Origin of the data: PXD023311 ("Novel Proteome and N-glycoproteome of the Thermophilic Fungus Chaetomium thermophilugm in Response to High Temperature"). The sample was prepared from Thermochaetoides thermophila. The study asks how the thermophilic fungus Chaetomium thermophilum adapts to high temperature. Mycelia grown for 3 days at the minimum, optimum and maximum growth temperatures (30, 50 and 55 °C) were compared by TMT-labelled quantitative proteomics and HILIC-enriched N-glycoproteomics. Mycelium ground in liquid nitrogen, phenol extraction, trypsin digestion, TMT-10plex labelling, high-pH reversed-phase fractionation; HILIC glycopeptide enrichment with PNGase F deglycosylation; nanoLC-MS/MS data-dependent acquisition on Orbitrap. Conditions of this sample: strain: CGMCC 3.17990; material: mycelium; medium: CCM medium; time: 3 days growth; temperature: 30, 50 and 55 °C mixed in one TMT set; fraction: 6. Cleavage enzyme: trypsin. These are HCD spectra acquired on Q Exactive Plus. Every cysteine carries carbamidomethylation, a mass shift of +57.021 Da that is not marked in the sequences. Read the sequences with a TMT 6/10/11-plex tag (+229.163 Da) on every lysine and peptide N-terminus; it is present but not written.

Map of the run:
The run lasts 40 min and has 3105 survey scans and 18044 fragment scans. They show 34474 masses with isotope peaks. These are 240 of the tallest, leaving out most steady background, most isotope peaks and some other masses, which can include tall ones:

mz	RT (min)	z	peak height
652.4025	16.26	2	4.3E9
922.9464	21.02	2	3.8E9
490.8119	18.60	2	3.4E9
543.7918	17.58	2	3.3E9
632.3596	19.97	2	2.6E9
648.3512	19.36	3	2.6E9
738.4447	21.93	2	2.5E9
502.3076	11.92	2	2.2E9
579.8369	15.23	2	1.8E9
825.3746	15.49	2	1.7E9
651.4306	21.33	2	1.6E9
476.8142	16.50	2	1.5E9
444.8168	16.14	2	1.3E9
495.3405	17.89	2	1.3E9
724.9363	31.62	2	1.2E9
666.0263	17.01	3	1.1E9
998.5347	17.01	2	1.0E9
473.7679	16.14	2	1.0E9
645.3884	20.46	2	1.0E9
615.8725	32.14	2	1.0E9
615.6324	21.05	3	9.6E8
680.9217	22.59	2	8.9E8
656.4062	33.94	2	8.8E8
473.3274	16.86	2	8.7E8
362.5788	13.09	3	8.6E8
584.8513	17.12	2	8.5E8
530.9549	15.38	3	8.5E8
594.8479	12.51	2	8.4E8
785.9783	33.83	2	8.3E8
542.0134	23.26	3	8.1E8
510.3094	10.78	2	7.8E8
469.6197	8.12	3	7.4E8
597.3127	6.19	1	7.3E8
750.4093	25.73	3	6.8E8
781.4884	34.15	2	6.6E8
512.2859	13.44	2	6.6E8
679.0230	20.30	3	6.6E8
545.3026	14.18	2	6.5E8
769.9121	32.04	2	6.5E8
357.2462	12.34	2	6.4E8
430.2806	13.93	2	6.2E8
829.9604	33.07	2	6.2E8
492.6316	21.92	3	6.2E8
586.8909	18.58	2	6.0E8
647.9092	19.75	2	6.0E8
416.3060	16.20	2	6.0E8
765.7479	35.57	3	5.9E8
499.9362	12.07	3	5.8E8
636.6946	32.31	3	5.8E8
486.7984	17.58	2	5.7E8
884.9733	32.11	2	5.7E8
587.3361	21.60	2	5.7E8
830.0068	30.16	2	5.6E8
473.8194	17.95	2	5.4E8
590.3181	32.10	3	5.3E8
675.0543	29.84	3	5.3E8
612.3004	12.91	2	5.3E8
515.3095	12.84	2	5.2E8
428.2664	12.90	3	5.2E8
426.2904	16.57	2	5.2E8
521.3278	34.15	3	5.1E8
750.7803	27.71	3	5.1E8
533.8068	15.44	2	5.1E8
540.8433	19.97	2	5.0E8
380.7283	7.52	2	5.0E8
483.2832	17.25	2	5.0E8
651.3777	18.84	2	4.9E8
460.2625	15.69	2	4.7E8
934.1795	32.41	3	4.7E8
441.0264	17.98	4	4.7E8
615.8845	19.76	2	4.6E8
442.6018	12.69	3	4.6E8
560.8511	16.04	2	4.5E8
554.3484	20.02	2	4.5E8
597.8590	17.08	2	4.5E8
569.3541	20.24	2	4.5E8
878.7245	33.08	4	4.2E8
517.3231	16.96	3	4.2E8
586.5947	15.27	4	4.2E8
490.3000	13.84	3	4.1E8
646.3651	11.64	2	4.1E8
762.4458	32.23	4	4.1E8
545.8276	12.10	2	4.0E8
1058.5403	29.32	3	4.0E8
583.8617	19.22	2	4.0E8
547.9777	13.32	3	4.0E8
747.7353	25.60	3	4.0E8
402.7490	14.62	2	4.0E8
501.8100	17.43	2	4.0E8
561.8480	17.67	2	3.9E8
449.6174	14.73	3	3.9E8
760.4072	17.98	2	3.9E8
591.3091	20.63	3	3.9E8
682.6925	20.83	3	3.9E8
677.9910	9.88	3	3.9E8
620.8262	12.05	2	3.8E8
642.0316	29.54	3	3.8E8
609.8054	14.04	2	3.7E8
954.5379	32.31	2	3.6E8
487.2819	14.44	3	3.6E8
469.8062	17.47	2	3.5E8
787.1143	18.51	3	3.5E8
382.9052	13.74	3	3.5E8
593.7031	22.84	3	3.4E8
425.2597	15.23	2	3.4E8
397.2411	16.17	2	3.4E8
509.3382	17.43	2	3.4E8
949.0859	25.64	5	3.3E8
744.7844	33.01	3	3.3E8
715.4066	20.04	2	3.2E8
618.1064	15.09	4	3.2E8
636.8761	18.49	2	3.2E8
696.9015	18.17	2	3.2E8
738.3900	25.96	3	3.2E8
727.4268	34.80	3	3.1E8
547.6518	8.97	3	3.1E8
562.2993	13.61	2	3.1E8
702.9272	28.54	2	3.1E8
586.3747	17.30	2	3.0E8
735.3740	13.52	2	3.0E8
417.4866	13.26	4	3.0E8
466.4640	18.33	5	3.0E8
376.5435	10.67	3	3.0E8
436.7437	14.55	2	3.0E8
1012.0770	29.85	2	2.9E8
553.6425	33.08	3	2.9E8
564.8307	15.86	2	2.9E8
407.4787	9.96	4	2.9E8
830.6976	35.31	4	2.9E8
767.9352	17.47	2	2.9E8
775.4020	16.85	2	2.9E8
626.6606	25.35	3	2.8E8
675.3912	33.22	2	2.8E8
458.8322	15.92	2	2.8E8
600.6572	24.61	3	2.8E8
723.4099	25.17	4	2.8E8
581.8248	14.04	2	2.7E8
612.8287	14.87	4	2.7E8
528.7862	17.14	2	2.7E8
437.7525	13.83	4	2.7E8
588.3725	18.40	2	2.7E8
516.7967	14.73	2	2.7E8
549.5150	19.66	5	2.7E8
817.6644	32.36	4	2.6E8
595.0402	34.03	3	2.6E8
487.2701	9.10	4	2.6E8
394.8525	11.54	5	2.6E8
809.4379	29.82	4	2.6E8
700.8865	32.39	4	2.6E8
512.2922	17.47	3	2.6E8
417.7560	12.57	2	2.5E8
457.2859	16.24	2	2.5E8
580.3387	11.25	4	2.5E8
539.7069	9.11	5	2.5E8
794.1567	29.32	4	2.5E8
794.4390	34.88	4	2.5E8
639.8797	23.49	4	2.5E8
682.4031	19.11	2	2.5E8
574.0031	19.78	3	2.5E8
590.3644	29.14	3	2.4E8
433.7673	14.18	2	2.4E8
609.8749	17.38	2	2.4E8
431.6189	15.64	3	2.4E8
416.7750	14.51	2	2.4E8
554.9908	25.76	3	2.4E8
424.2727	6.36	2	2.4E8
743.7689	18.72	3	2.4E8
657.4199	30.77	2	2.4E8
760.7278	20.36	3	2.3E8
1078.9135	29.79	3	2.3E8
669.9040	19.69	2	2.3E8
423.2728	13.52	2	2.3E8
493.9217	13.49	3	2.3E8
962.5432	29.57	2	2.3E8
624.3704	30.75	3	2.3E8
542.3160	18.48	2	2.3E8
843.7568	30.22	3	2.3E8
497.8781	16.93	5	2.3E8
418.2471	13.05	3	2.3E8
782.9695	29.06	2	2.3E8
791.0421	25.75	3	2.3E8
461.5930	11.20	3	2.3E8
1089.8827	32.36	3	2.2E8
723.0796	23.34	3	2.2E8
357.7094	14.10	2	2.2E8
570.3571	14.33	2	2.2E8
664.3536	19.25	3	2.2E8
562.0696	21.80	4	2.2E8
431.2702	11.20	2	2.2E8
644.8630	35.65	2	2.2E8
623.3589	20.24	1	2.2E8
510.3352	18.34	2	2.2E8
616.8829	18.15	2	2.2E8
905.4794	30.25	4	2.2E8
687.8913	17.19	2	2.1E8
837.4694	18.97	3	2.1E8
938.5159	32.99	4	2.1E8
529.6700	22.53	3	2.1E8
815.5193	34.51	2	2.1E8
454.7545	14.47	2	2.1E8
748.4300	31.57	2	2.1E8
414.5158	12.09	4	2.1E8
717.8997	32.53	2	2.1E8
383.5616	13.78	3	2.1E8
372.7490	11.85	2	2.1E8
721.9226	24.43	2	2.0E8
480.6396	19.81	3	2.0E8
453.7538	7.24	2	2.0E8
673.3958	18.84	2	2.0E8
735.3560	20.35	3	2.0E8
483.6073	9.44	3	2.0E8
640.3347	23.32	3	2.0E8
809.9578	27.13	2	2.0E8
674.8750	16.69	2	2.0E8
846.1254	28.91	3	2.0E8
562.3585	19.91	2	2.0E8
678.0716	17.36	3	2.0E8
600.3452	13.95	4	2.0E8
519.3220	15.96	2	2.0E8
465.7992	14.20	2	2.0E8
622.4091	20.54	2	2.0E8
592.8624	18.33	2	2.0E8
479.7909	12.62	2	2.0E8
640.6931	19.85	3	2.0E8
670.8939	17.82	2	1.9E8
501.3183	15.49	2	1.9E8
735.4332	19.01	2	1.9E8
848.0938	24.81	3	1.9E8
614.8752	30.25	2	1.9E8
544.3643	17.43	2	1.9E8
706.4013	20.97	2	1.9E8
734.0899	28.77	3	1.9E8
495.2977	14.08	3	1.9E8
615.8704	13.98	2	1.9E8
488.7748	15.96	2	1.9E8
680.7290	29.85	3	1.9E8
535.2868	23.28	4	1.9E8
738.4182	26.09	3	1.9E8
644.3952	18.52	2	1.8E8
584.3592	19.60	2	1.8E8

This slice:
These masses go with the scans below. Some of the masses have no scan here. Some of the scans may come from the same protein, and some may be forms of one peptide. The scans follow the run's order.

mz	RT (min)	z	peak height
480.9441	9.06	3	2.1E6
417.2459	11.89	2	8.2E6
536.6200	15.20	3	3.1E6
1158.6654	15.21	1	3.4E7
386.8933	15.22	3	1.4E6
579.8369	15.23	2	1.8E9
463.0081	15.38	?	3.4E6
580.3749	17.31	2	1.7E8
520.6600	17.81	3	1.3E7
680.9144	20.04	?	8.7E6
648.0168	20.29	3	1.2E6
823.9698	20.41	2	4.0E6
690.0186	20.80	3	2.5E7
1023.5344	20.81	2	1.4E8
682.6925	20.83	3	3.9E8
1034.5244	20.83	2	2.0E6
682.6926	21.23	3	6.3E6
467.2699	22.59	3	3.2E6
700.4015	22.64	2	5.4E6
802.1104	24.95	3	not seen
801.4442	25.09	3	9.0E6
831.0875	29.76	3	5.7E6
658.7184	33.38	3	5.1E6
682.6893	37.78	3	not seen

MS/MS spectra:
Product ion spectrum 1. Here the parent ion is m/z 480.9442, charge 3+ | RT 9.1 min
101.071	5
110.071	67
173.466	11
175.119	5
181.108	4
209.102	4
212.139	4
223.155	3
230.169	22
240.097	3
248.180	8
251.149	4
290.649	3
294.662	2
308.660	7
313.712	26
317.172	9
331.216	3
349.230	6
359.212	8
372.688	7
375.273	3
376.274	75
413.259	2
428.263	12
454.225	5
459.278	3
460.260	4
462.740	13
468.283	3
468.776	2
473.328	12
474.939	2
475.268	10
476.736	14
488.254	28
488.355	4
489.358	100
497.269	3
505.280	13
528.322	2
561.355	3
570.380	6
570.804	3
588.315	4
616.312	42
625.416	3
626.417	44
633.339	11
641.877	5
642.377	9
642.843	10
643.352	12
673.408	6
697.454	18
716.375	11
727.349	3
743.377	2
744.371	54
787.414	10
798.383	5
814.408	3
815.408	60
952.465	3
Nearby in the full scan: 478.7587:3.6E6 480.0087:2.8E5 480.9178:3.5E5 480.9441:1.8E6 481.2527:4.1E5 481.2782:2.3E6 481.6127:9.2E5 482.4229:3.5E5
Annotation:
101.07 immonium Q
110.07 immonium H
181.11 internal AH-28
209.10 internal AH
223.16 internal HL-28
230.17 tag ion
251.15 internal HL
313.71 y3^2
331.22 a1
349.23 y4^2
359.21 b1
376.27 y1
413.26 y5^2
460.26 a2
468.78 y6-17^2
474.94 prec-18^3
475.27 prec-17^3
476.74 b6^2
488.25 b2
489.36 y2
588.32 a3
616.31 b3
626.42 y3
697.45 y4
716.38 a4
727.35 b4-17
744.37 b4
787.41 a5
798.38 b5-17
815.41 b5
952.47 b6
Matches:
  EEQQAHLK: confident

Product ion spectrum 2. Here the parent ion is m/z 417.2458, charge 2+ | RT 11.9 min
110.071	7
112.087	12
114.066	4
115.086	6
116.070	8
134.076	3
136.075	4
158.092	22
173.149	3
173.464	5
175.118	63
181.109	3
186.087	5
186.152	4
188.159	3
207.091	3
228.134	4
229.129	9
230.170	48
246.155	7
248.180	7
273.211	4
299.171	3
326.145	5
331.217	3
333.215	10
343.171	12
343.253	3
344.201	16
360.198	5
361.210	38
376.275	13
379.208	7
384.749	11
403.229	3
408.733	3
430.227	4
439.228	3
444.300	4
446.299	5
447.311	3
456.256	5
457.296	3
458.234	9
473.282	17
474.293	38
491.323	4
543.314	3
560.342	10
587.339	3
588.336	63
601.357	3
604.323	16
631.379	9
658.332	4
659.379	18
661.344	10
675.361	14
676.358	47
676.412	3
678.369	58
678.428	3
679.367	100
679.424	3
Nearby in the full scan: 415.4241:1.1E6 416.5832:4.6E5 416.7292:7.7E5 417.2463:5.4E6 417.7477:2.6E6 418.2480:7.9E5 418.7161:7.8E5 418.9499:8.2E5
Annotation: no assignments
Matches: unknown

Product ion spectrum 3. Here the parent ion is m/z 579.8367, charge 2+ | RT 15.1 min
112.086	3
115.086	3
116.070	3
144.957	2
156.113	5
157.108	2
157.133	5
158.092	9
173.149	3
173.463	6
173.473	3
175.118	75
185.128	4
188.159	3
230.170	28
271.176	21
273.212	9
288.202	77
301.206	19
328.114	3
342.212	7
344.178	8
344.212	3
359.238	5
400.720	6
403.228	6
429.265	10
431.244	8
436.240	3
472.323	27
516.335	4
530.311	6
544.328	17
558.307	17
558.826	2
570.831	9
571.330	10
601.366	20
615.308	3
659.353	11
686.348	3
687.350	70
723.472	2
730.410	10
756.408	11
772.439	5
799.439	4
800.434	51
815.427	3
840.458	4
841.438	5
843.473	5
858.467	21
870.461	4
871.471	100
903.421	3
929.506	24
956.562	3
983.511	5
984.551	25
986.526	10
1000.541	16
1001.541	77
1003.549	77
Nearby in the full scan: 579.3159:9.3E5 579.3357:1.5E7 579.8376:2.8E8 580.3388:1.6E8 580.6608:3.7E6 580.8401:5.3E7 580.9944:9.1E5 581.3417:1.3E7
Annotation:
112.09 immonium R-17
157.11 y1-18
157.13 internal LA-28
158.09 y1-17
175.12 y1
185.13 internal LA
230.17 tag ion
271.18 y2-17
273.21 a1
288.20 y2
301.21 b1
342.21 y3-17
359.24 y3
429.27 b2
472.32 y4
530.31 a3
558.31 b3
570.83 prec-18^2
571.33 prec-18^2+i
601.37 y5
659.35 a4
687.35 b4
730.41 y6
772.44 a5
800.43 b5
840.46 y7-18
841.44 y7-17
843.47 a6
858.47 y7
871.47 b6
956.56 a7
984.55 b7
Matches:
  AQEELAIR: confident
Probable second peptide in the scan: NSLPDDIR, charge 2, m/z 579.82; its peaks: y3 403.23, b2 431.24, b3 544.33, y5 615.31, b5 756.41, y7 815.43

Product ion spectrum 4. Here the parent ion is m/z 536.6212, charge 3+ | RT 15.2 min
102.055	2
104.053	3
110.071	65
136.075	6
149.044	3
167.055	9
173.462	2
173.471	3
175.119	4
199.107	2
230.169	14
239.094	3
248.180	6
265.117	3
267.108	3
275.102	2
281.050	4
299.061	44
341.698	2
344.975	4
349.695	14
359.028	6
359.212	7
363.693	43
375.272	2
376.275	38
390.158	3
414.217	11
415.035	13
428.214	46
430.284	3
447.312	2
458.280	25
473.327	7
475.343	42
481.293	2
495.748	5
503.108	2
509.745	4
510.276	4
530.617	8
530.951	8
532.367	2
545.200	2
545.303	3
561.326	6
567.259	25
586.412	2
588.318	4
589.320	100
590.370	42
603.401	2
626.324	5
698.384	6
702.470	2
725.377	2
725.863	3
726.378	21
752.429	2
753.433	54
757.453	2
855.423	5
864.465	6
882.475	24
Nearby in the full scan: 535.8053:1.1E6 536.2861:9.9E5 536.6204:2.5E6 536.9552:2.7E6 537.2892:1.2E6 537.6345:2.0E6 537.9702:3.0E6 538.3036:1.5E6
Annotation:
102.06 immonium E
104.05 immonium M
110.07 immonium H
136.08 immonium Y
230.17 tag ion
267.11 internal HE
359.21 b1
363.69 b4^2
376.28 y1
428.21 b5^2
430.28 a2
458.28 b2
475.34 y2
509.75 b6^2
530.62 prec-18^3
530.95 prec-18^3+i
545.20 internal HEYD
561.33 a3
567.26 b7^2
589.32 b3
590.37 y3
698.38 a4
726.38 b4
753.43 y4
855.42 b5
864.47 y5-18
882.48 y5
Matches:
  EVMHEYDVK: confident

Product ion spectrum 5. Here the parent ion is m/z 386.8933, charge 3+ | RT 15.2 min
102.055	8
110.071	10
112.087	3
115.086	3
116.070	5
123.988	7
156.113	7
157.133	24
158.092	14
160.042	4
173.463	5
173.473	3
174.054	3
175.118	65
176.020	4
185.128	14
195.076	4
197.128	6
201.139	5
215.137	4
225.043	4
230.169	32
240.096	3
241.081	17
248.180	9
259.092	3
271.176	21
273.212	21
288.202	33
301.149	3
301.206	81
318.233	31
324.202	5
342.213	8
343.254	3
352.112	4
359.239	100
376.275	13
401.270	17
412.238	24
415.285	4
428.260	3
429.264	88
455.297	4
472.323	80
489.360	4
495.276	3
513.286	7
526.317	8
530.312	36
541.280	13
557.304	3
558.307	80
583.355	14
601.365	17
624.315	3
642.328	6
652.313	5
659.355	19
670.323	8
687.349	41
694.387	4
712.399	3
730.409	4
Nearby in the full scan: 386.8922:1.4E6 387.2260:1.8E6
Same neutral mass as scan 3, at another charge and at about the same time. Recurring here: that scan's b3, b4, y1, y2, y3, y4, y5 and y6.
Annotation:
102.06 immonium E
112.09 immonium R-17
157.13 internal LA-28
158.09 y1-17
175.12 y1
185.13 internal LA
230.17 tag ion
241.08 internal EE-18
259.09 internal EE
271.18 y2-17
273.21 a1
288.20 y2
301.21 b1
342.21 y3-17
359.24 y3
401.27 a2
412.24 b2-17
429.26 b2
455.30 y4-17
472.32 y4
530.31 a3
541.28 b3-17
558.31 b3
583.36 y5-18
601.37 y5
659.36 a4
670.32 b4-17
687.35 b4
712.40 y6-18
730.41 y6
Matches:
  AQEELAIR: confident

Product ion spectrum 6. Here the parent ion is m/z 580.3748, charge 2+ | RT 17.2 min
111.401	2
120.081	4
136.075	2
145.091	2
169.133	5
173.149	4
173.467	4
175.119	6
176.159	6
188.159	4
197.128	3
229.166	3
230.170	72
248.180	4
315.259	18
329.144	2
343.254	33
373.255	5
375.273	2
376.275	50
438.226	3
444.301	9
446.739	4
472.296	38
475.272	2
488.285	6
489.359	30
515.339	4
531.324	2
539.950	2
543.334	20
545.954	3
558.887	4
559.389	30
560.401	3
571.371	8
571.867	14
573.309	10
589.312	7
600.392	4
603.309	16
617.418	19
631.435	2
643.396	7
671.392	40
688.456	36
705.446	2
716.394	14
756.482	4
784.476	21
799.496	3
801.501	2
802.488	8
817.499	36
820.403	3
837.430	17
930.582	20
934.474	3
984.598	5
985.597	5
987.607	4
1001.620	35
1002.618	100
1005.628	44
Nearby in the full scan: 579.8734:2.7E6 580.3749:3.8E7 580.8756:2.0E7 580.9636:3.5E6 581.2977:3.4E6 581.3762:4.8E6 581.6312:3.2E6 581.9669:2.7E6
Annotation:
230.17 tag ion
315.26 a1
329.14 internal DAAA
343.25 b1
376.28 y1
489.36 y2
560.40 y3
571.37 prec-18^2
571.87 prec-17^2
631.44 y4
643.40 a5
671.39 b5
756.48 a6
784.48 b6
817.50 y6
Matches:
  LDAAALK: leaning
  IEGVVGK: doubtful
More than one sequence is compatible with the scan.

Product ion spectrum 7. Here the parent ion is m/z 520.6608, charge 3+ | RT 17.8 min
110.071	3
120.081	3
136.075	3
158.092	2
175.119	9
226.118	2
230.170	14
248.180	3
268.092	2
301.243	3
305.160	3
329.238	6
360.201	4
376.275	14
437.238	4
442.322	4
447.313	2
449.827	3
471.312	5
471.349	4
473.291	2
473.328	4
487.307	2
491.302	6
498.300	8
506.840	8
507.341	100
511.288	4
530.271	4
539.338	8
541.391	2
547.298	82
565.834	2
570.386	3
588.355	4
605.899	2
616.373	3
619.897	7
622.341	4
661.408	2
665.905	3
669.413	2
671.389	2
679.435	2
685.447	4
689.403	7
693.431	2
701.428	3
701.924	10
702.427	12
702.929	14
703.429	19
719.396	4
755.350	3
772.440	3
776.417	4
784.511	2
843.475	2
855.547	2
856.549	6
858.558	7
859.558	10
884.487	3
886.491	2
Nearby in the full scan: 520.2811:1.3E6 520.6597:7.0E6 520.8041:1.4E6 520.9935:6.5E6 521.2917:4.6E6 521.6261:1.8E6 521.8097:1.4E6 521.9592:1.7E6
Annotation:
120.08 immonium F
158.09 y1-17
175.12 y1
226.12 internal PQ
230.17 tag ion
301.24 a1
305.16 y2-17
329.24 b1
442.32 b2
449.83 b4^2
473.29 internal KD
507.34 b5^2
530.27 y4-17
541.39 b3
547.30 y4
616.37 y8^2
619.90 b7^2
669.41 internal VKDP
685.45 internal IVKD
693.43 b8^2
Matches:
  VIVKDPQFR: confident
Probable second peptide in the scan: SLGTTPGPMDK, charge 3, m/z 521.29; its peaks: y1 376.28, b3 487.31, y2 491.30, b4 588.36, y3 622.34, b5 689.40, y4 719.40, y5 776.42, b7 843.48

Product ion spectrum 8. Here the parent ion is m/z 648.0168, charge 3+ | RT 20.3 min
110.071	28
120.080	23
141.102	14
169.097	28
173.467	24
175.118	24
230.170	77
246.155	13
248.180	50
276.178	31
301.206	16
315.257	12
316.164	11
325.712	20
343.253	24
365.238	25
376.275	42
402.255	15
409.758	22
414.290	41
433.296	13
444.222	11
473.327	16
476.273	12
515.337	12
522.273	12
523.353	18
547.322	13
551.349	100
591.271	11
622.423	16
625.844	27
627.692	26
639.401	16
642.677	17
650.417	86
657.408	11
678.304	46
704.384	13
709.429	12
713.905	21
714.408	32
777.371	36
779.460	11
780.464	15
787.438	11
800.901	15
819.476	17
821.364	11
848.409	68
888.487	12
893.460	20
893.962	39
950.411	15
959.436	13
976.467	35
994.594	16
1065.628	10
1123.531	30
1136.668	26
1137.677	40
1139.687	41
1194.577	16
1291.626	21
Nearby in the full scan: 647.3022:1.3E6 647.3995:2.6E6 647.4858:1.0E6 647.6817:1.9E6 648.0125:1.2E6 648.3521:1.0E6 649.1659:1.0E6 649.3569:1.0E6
Annotation:
110.07 immonium H
120.08 immonium F
141.10 internal PA-28
169.10 internal PA
175.12 y1
230.17 tag ion
246.16 y2
276.18 b3^2
315.26 a1
316.16 internal PAF
325.71 b4^2
343.25 b1
409.76 b6^2
414.29 b2
444.22 internal PAFQ
523.35 a3
547.32 b8^2
551.35 b3
591.27 y5
622.42 a4
650.42 b4
678.30 y6
777.37 y7
848.41 y8
959.44 y9-17
976.47 y9
1123.53 y10
1194.58 y11
1291.63 y12
Matches:
  LAHVPAFQAVSSEEAR picked at isotope +1: confident

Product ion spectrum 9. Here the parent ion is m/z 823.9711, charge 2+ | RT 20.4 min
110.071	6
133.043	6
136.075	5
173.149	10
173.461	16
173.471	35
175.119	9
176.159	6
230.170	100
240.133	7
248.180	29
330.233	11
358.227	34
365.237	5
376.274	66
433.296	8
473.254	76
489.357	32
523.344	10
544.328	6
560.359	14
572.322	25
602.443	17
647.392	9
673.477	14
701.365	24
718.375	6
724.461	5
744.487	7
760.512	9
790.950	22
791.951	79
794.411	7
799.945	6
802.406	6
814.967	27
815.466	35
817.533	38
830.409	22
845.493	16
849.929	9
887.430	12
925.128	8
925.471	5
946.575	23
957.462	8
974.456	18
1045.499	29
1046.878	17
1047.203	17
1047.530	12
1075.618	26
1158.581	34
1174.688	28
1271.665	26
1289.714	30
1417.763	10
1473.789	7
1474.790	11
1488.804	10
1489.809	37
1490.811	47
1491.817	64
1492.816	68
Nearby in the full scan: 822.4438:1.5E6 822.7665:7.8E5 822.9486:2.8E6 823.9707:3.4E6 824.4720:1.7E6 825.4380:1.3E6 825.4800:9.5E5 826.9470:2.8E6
Annotation:
230.17 tag ion
330.23 a1
358.23 b1
376.27 y1
473.25 b2
489.36 y2
544.33 a3
572.32 b3
602.44 y3
673.48 y4
701.37 b4
760.51 y5
814.97 prec-18^2
815.47 prec-18^2+i
817.53 y6
830.41 b5
887.43 b6
946.58 y7
974.46 b7
1045.50 b8
1075.62 y8
1158.58 b9
1174.69 y9
1271.67 b10
1289.71 y10
Matches:
  QDVEEGSALLK: confident

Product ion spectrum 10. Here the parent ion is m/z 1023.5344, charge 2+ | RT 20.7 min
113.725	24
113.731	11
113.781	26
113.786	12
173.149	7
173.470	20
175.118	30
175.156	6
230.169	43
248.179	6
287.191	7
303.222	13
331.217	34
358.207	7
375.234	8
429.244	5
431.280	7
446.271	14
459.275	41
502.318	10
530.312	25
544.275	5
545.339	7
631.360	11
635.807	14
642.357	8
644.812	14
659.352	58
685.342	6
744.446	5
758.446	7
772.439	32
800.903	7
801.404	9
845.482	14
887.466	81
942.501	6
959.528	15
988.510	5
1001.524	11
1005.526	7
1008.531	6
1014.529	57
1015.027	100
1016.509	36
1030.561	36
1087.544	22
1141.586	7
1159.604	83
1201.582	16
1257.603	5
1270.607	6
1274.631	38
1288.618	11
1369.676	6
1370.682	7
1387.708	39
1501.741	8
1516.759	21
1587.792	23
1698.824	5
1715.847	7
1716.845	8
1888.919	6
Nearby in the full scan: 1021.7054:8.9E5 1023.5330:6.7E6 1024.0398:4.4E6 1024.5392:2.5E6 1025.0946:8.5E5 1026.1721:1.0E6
Annotation:
175.12 y1
230.17 tag ion
303.22 a1
331.22 b1
358.21 y3-17
375.23 y3
429.24 y4-17
431.28 a2
446.27 y4
459.28 b2
502.32 a3
530.31 b3
545.34 y5
631.36 a4
642.36 y6-17
659.35 b4
744.45 a5
758.45 y7
772.44 b5
845.48 y8
887.47 b6
942.50 y9-17
959.53 y9
988.51 a7
1014.53 prec-18^2
1015.03 prec-17^2
1016.51 b7
1030.56 y10
1087.54 b8
1141.59 y11-18
1159.60 y11
1201.58 b9
1257.60 y12-17
1270.61 b10-18
1274.63 y12
1288.62 b10
1369.68 b11-18
1370.68 b11-18+i
1501.74 b12
1516.76 y14
1587.79 y15
1698.82 y16-17
1715.85 y16
1716.85 y16+i
Matches:
  TQAEIDEANSVNVASLR: confident

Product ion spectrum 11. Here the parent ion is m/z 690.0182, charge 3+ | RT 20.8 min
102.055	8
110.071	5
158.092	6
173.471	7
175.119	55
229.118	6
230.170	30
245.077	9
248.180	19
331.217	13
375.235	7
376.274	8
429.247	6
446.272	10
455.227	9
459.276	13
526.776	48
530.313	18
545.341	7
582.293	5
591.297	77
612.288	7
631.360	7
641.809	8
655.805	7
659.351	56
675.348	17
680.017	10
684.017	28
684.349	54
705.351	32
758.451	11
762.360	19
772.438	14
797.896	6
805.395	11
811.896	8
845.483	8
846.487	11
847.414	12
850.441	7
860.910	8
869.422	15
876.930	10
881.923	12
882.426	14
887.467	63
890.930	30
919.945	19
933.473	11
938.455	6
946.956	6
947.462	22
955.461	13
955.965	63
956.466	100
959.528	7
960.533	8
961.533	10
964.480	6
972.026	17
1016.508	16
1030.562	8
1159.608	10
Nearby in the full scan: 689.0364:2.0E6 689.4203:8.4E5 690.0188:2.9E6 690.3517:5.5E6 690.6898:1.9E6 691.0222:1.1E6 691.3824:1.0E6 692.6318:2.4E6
Relative to scan 10, this peptide measures about 21.98 Da heavier. The peaks in common include scan 10's y1, y3, y4, y5, y7, y8, y9 and y10.
Annotation:
102.06 immonium E
158.09 y1-17
175.12 y1
229.12 internal ID
230.17 tag ion
331.22 b1
375.24 y3
429.25 y4-17
446.27 y4
459.28 b2
530.31 b3
545.34 y5
582.29 y11-18^2
591.30 y11^2
631.36 a4
659.35 b4
684.02 prec-18^3
684.35 prec-17^3
705.35 y13^2
758.45 y7
772.44 b5
805.40 y15^2
845.48 y8
860.91 y16-17^2
869.42 y16^2
887.47 b6
959.53 y9
1030.56 y10
Matches:
  TQAEIDEANSVNVASLR and a sodium ion in place of a proton (+21.982 Da), position not fixed by the fragments: fairly confident

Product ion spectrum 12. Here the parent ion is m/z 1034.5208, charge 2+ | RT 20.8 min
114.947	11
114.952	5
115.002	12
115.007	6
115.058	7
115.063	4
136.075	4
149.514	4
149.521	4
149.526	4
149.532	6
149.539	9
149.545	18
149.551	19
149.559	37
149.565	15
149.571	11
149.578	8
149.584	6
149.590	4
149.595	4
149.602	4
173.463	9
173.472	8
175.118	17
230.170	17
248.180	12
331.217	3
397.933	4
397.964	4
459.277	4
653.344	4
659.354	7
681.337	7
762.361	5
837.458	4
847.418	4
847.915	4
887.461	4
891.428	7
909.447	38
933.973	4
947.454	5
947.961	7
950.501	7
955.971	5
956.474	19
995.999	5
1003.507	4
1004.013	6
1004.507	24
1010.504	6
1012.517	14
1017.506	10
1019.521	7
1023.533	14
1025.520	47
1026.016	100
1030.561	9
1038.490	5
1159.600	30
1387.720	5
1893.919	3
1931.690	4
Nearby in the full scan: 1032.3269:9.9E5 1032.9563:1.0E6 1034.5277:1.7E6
Annotation:
175.12 y1
230.17 tag ion
331.22 b1
459.28 b2
653.34 a4
681.34 b4
891.43 b6-18
909.45 b6
1025.52 prec-18^2
1026.02 prec-17^2
1030.56 y10
1038.49 b7
1159.60 y11
1387.72 y13
1893.92 b16
Matches:
  TQAEIDEANSVNVASLR with a sodium ion in place of a proton (+21.982 Da) (unlocalised): tentative

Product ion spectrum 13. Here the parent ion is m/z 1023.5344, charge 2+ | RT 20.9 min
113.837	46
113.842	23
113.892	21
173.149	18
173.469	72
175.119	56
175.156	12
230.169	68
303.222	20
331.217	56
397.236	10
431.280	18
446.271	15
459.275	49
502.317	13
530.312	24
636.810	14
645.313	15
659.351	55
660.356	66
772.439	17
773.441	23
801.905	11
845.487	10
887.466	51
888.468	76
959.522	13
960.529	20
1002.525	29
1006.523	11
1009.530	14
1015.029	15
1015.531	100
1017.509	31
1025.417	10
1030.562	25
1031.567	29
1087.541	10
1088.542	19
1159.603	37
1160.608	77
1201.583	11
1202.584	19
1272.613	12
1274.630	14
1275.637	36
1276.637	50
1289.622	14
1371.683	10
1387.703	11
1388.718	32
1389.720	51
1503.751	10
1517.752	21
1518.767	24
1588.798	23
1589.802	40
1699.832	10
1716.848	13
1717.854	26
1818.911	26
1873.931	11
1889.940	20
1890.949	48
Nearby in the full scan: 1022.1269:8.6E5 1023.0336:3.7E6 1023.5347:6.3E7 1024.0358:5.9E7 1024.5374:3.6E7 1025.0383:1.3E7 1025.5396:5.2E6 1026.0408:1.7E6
Same precursor as scan 10 and at about the same time. The peaks in common include that scan's b9, y1, y4, y8, y9, y10, y11 and y12.
Annotation:
175.12 y1
230.17 tag ion
303.22 a1
331.22 b1
431.28 a2
446.27 y4
459.28 b2
502.32 a3
530.31 b3
659.35 b4
772.44 b5
845.49 y8
887.47 b6
959.52 y9
1015.03 prec-17^2
1030.56 y10
1031.57 y10+i
1087.54 b8
1159.60 y11
1201.58 b9
1274.63 y12
Matches:
  TQAEIDEANSVNVASLR: confident

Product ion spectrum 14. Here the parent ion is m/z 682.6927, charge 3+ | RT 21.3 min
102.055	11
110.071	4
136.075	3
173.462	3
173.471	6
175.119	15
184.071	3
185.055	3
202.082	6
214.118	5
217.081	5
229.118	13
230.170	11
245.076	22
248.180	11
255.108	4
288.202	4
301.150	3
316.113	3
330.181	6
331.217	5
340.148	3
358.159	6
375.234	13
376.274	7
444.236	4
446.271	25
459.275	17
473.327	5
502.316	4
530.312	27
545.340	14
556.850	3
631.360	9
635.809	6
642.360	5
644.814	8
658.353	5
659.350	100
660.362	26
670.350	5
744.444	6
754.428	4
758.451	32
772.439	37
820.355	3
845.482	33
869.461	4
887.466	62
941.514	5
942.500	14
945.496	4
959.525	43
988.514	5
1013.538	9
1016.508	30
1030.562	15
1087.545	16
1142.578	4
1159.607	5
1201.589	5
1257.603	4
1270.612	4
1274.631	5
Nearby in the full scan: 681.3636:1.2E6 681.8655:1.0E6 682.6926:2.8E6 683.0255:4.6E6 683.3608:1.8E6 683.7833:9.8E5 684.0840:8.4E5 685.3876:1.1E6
The same neutral mass as scan 10, in a different charge state. Recurring here: scan 10's y4, y5, y7, y8, y9, y10, y11 and y12.
Annotation:
102.06 immonium E
175.12 y1
184.07 internal NS-18
202.08 internal NS
214.12 internal VN
217.08 internal DE-28
229.12 internal ID
230.17 tag ion
245.08 internal DE
288.20 y2
301.15 internal NSV
316.11 internal DEA
331.22 b1
340.15 internal EID-18
358.16 internal EID
375.23 y3
446.27 y4
459.28 b2
502.32 a3
530.31 b3
545.34 y5
631.36 a4
642.36 y6-17
659.35 b4
744.44 a5
754.43 b5-18
758.45 y7
772.44 b5
845.48 y8
869.46 b6-18
887.47 b6
941.51 y9-18
942.50 y9-17
959.53 y9
988.51 a7
1013.54 y10-17
1016.51 b7
1030.56 y10
1087.55 b8
1142.58 y11-17
1159.61 y11
1201.59 b9
1257.60 y12-17
1270.61 b10-18
1274.63 y12
Matches:
  TQAEIDEANSVNVASLR: confident

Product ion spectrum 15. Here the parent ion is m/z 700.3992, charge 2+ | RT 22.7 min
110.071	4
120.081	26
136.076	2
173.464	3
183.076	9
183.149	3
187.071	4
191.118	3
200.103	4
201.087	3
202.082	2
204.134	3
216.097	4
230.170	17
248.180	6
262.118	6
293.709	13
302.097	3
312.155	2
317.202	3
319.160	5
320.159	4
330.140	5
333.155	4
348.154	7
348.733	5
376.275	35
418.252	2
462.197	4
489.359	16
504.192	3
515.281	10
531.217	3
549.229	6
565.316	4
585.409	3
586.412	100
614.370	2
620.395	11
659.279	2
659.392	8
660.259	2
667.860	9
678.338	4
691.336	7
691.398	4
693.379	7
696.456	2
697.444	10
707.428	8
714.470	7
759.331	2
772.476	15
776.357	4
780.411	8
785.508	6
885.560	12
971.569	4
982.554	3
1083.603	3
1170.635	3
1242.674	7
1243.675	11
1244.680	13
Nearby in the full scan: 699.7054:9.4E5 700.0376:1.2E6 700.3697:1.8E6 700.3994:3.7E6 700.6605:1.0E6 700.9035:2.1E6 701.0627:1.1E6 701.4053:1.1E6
Annotation:
120.08 immonium F
230.17 tag ion
317.20 b1
376.28 y1
418.25 b2
565.32 b3
620.40 y3
691.40 prec-18^2
693.38 b4
707.43 y4
780.41 b5
982.55 y6
1083.60 y7
Matches:
  STFQSPFK: confident

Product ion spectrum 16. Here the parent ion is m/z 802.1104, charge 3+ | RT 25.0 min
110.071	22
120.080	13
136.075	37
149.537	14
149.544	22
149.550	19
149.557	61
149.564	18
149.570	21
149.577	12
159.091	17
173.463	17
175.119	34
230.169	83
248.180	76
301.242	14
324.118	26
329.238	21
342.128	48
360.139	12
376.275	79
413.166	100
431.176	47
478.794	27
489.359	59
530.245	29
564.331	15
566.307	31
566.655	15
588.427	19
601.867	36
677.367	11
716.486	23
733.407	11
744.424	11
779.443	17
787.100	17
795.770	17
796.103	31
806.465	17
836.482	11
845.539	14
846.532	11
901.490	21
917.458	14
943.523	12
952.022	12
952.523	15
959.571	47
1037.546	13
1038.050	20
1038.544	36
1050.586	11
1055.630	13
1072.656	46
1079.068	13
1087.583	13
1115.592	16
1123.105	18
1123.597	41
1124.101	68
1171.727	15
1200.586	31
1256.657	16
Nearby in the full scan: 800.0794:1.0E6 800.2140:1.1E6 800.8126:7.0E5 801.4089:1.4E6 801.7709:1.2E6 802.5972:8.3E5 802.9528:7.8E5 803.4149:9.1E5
Annotation:
159.09 immonium W
175.12 y1
230.17 tag ion
301.24 a1
329.24 b1
601.87 b6^2
744.42 b4
779.44 b9^2
795.77 prec-17^3
796.10 prec-17^3+i
901.49 b11^2
952.02 b12^2
952.52 b12^2+i
1037.55 y15^2
1038.05 y15^2+i
1038.54 y15^2+2i
1200.59 y10
Matches:
  VTQWTKPEELMTPVER picked at isotope +2: tentative

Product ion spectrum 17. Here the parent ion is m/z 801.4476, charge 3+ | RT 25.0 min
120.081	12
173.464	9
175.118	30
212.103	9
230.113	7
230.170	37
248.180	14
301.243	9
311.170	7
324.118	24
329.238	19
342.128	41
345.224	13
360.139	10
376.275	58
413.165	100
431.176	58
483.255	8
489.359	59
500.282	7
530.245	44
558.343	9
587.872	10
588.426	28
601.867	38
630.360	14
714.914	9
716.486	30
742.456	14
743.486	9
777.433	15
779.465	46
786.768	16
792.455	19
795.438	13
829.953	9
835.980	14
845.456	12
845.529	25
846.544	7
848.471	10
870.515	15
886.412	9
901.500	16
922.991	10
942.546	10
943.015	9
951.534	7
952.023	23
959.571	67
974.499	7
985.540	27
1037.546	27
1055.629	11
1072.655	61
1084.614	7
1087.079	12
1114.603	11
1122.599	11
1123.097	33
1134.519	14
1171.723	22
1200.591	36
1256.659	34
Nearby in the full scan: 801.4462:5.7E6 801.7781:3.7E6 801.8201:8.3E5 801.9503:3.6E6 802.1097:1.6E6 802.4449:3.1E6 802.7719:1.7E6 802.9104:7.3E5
Annotation:
175.12 y1
230.17 tag ion
301.24 a1
329.24 b1
483.26 y4-17
500.28 y4
558.34 b3
601.87 b6^2
714.91 b8^2
795.44 prec-18^3
829.95 y12^2
835.98 b10^2
901.50 b11^2
922.99 y13^2
943.02 b12-18^2
952.02 b12^2
974.50 y8
1037.55 y15^2
1114.60 b15^2
1200.59 y10
Matches:
  VTQWTKPEELMTPVER: fairly confident

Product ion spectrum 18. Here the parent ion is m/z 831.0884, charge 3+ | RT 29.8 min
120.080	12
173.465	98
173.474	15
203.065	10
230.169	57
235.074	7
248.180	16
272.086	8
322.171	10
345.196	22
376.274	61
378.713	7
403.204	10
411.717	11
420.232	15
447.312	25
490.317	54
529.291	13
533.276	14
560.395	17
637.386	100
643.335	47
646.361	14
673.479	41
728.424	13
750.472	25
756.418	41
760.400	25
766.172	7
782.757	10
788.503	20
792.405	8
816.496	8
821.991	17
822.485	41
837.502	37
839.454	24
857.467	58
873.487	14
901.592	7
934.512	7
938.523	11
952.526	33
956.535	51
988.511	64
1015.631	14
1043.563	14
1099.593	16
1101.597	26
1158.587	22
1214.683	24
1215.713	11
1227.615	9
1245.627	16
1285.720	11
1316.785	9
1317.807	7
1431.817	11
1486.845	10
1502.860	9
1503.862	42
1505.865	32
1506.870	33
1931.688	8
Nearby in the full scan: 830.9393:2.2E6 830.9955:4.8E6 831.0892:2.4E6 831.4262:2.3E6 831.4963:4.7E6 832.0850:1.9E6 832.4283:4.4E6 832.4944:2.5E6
Annotation:
120.08 immonium F
203.07 internal SD
230.17 tag ion
235.07 internal SM(ox)
376.27 y1
490.32 y2
529.29 b3
637.39 y3
643.34 b4
728.42 a5
750.47 y4
756.42 b5
837.50 y5
839.45 b6-18
857.47 b6
934.51 y6-18
938.52 b7-18
952.53 y6
956.54 b7
1043.56 b8
1099.59 y7
1158.59 b9
1227.62 b10-18
1245.63 b10
Matches:
  ANNNITVSDSM(ox)FDSLFNK: confident

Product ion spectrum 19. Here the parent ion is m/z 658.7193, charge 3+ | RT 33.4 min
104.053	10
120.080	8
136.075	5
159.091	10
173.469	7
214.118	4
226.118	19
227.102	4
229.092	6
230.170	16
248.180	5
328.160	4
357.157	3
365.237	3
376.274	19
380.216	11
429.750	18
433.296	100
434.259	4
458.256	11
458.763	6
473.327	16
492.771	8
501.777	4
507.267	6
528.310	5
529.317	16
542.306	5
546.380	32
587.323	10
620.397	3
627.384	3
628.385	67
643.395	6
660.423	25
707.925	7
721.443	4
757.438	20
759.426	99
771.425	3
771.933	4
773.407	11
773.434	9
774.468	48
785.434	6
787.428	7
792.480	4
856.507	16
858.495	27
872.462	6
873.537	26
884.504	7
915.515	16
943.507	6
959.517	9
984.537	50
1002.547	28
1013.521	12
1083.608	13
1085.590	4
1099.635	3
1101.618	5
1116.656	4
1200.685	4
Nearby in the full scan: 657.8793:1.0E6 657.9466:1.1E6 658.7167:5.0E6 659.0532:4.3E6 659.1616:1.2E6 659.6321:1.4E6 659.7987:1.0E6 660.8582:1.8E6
Annotation:
104.05 immonium M
214.12 internal VN
229.09 internal NN
230.17 tag ion
328.16 internal VNN
376.27 y1
433.30 y2
529.32 b3
546.38 y3
628.39 b4
643.40 y4-17
660.42 y4
757.44 y5-17
759.43 b5
774.47 y5
856.51 y6-17
858.50 b6
873.54 y6
915.52 b7
984.54 b8-18
1002.55 b8
1083.61 b9-18
1099.64 y9-17
1101.62 b9
1116.66 y9
1200.69 b10
Matches:
  EVAVMVGSVVNNLGK: confident

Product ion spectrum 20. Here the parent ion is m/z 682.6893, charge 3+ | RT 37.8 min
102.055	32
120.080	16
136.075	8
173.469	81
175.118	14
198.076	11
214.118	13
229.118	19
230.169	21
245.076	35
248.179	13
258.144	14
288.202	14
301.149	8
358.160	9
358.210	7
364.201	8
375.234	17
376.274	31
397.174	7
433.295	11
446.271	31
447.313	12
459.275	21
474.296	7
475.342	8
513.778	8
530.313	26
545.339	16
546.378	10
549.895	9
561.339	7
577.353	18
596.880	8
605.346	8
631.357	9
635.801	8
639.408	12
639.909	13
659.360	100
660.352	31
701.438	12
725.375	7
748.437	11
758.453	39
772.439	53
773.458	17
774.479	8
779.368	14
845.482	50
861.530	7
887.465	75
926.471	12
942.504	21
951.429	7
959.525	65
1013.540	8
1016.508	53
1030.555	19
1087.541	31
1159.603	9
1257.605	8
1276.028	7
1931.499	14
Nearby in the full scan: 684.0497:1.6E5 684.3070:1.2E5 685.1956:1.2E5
Same neutral mass as scan 10, in a different charge state, but 17 min later. Recurring here: scan 10's y3, y4, y5, y7, y8, y9, y10 and y11.
Annotation:
102.06 immonium E
175.12 y1
214.12 internal VN
229.12 internal ID
230.17 tag ion
245.08 internal DE
258.14 internal VAS
288.20 y2
301.15 internal NSV
358.16 internal EID
358.21 y3-17
375.23 y3
446.27 y4
459.28 b2
530.31 b3
545.34 y5
631.36 a4
659.36 b4
758.45 y7
772.44 b5
845.48 y8
887.47 b6
942.50 y9-17
959.53 y9
1013.54 y10-17
1016.51 b7
1030.56 y10
1087.54 b8
1159.60 y11
1257.61 y12-17
Matches:
  TQAEIDEANSVNVASLR: confident

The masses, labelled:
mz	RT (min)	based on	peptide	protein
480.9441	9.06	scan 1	EEQQAHLK	ATPase inhibitor, mitochondrial (G0SBQ4)
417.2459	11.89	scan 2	unknown	-
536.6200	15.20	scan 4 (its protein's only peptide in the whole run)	EVMHEYDVK	Nuclear rim protein 1 (G0S3R9) (rests on one peptide)
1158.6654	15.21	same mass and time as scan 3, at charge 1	AQEELAIR	ATPase inhibitor, mitochondrial (G0SBQ4)
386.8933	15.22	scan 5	AQEELAIR	ATPase inhibitor, mitochondrial (G0SBQ4)
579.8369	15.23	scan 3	AQEELAIR	ATPase inhibitor, mitochondrial (G0SBQ4)
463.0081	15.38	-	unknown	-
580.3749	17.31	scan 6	LDAAALK (uncertain)	DNA mismatch repair protein msh2-like protein (G0S2B1), if the peptide is right
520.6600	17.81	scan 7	VIVKDPQFR	Uncharacterized protein (G0SEW7)
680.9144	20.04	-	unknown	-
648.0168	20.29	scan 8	LAHVPAFQAVSSEEAR picked at isotope +1	Uncharacterized protein (G0SEW7)
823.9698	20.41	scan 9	QDVEEGSALLK	DNA mismatch repair protein msh2-like protein (G0S2B1)
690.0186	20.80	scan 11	TQAEIDEANSVNVASLR with a sodium ion in place of a proton (+21.982 Da) (unlocalised)	Cytochrome b-c1 complex subunit Rieske, mitochondrial (G0S7E0)
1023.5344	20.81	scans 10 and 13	TQAEIDEANSVNVASLR	Cytochrome b-c1 complex subunit Rieske, mitochondrial (G0S7E0)
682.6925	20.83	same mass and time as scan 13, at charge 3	TQAEIDEANSVNVASLR	Cytochrome b-c1 complex subunit Rieske, mitochondrial (G0S7E0)
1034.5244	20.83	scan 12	TQAEIDEANSVNVASLR, carrying a sodium ion in place of a proton (+21.982 Da) at an undetermined site (only a guess)	Cytochrome b-c1 complex subunit Rieske, mitochondrial (G0S7E0), if the peptide is right
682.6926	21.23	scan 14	TQAEIDEANSVNVASLR	Cytochrome b-c1 complex subunit Rieske, mitochondrial (G0S7E0)
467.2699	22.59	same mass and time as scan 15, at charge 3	STFQSPFK	Cytochrome b-c1 complex subunit Rieske, mitochondrial (G0S7E0)
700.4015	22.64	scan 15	STFQSPFK	Cytochrome b-c1 complex subunit Rieske, mitochondrial (G0S7E0)
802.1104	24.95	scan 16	VTQWTKPEELMTPVER picked at isotope +2 (uncertain)	Uncharacterized protein (G0SEW7), if the peptide is right
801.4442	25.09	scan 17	VTQWTKPEELMTPVER	Uncharacterized protein (G0SEW7)
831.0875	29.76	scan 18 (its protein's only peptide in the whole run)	ANNNITVSDSM(ox)FDSLFNK	Histone H1 (G0S2F9) (rests on one peptide)
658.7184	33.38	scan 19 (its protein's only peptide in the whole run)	EVAVMVGSVVNNLGK	Conserved oligomeric Golgi complex subunit 5 (G0SBE0) (rests on one peptide)
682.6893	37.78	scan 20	TQAEIDEANSVNVASLR	Cytochrome b-c1 complex subunit Rieske, mitochondrial (G0S7E0)

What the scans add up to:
- Scans 1, 3 and 5: 2 peptides of ATPase inhibitor, mitochondrial (CTHT_0054400, G0SBQ4, Chaetomium thermophilum). These scans cover residues 51-58 and 73-80 of its 98 residues.
- Scans 7, 8 and 17: 3 peptides of Uncharacterized protein (CTHT_0059960, G0SEW7, Chaetomium thermophilum). These scans cover residues 34-49, 177-185 and 528-543 of its 888 residues. Scan 16 may belong here too.
- Scans 10, 11, 13, 14, 15 and 20: 2 peptides of Cytochrome b-c1 complex subunit Rieske, mitochondrial (CTHT_0036520, G0S7E0, Chaetomium thermophilum). These scans cover residues 40-47 and 140-156 of its 235 residues. Scan 12 may belong here too.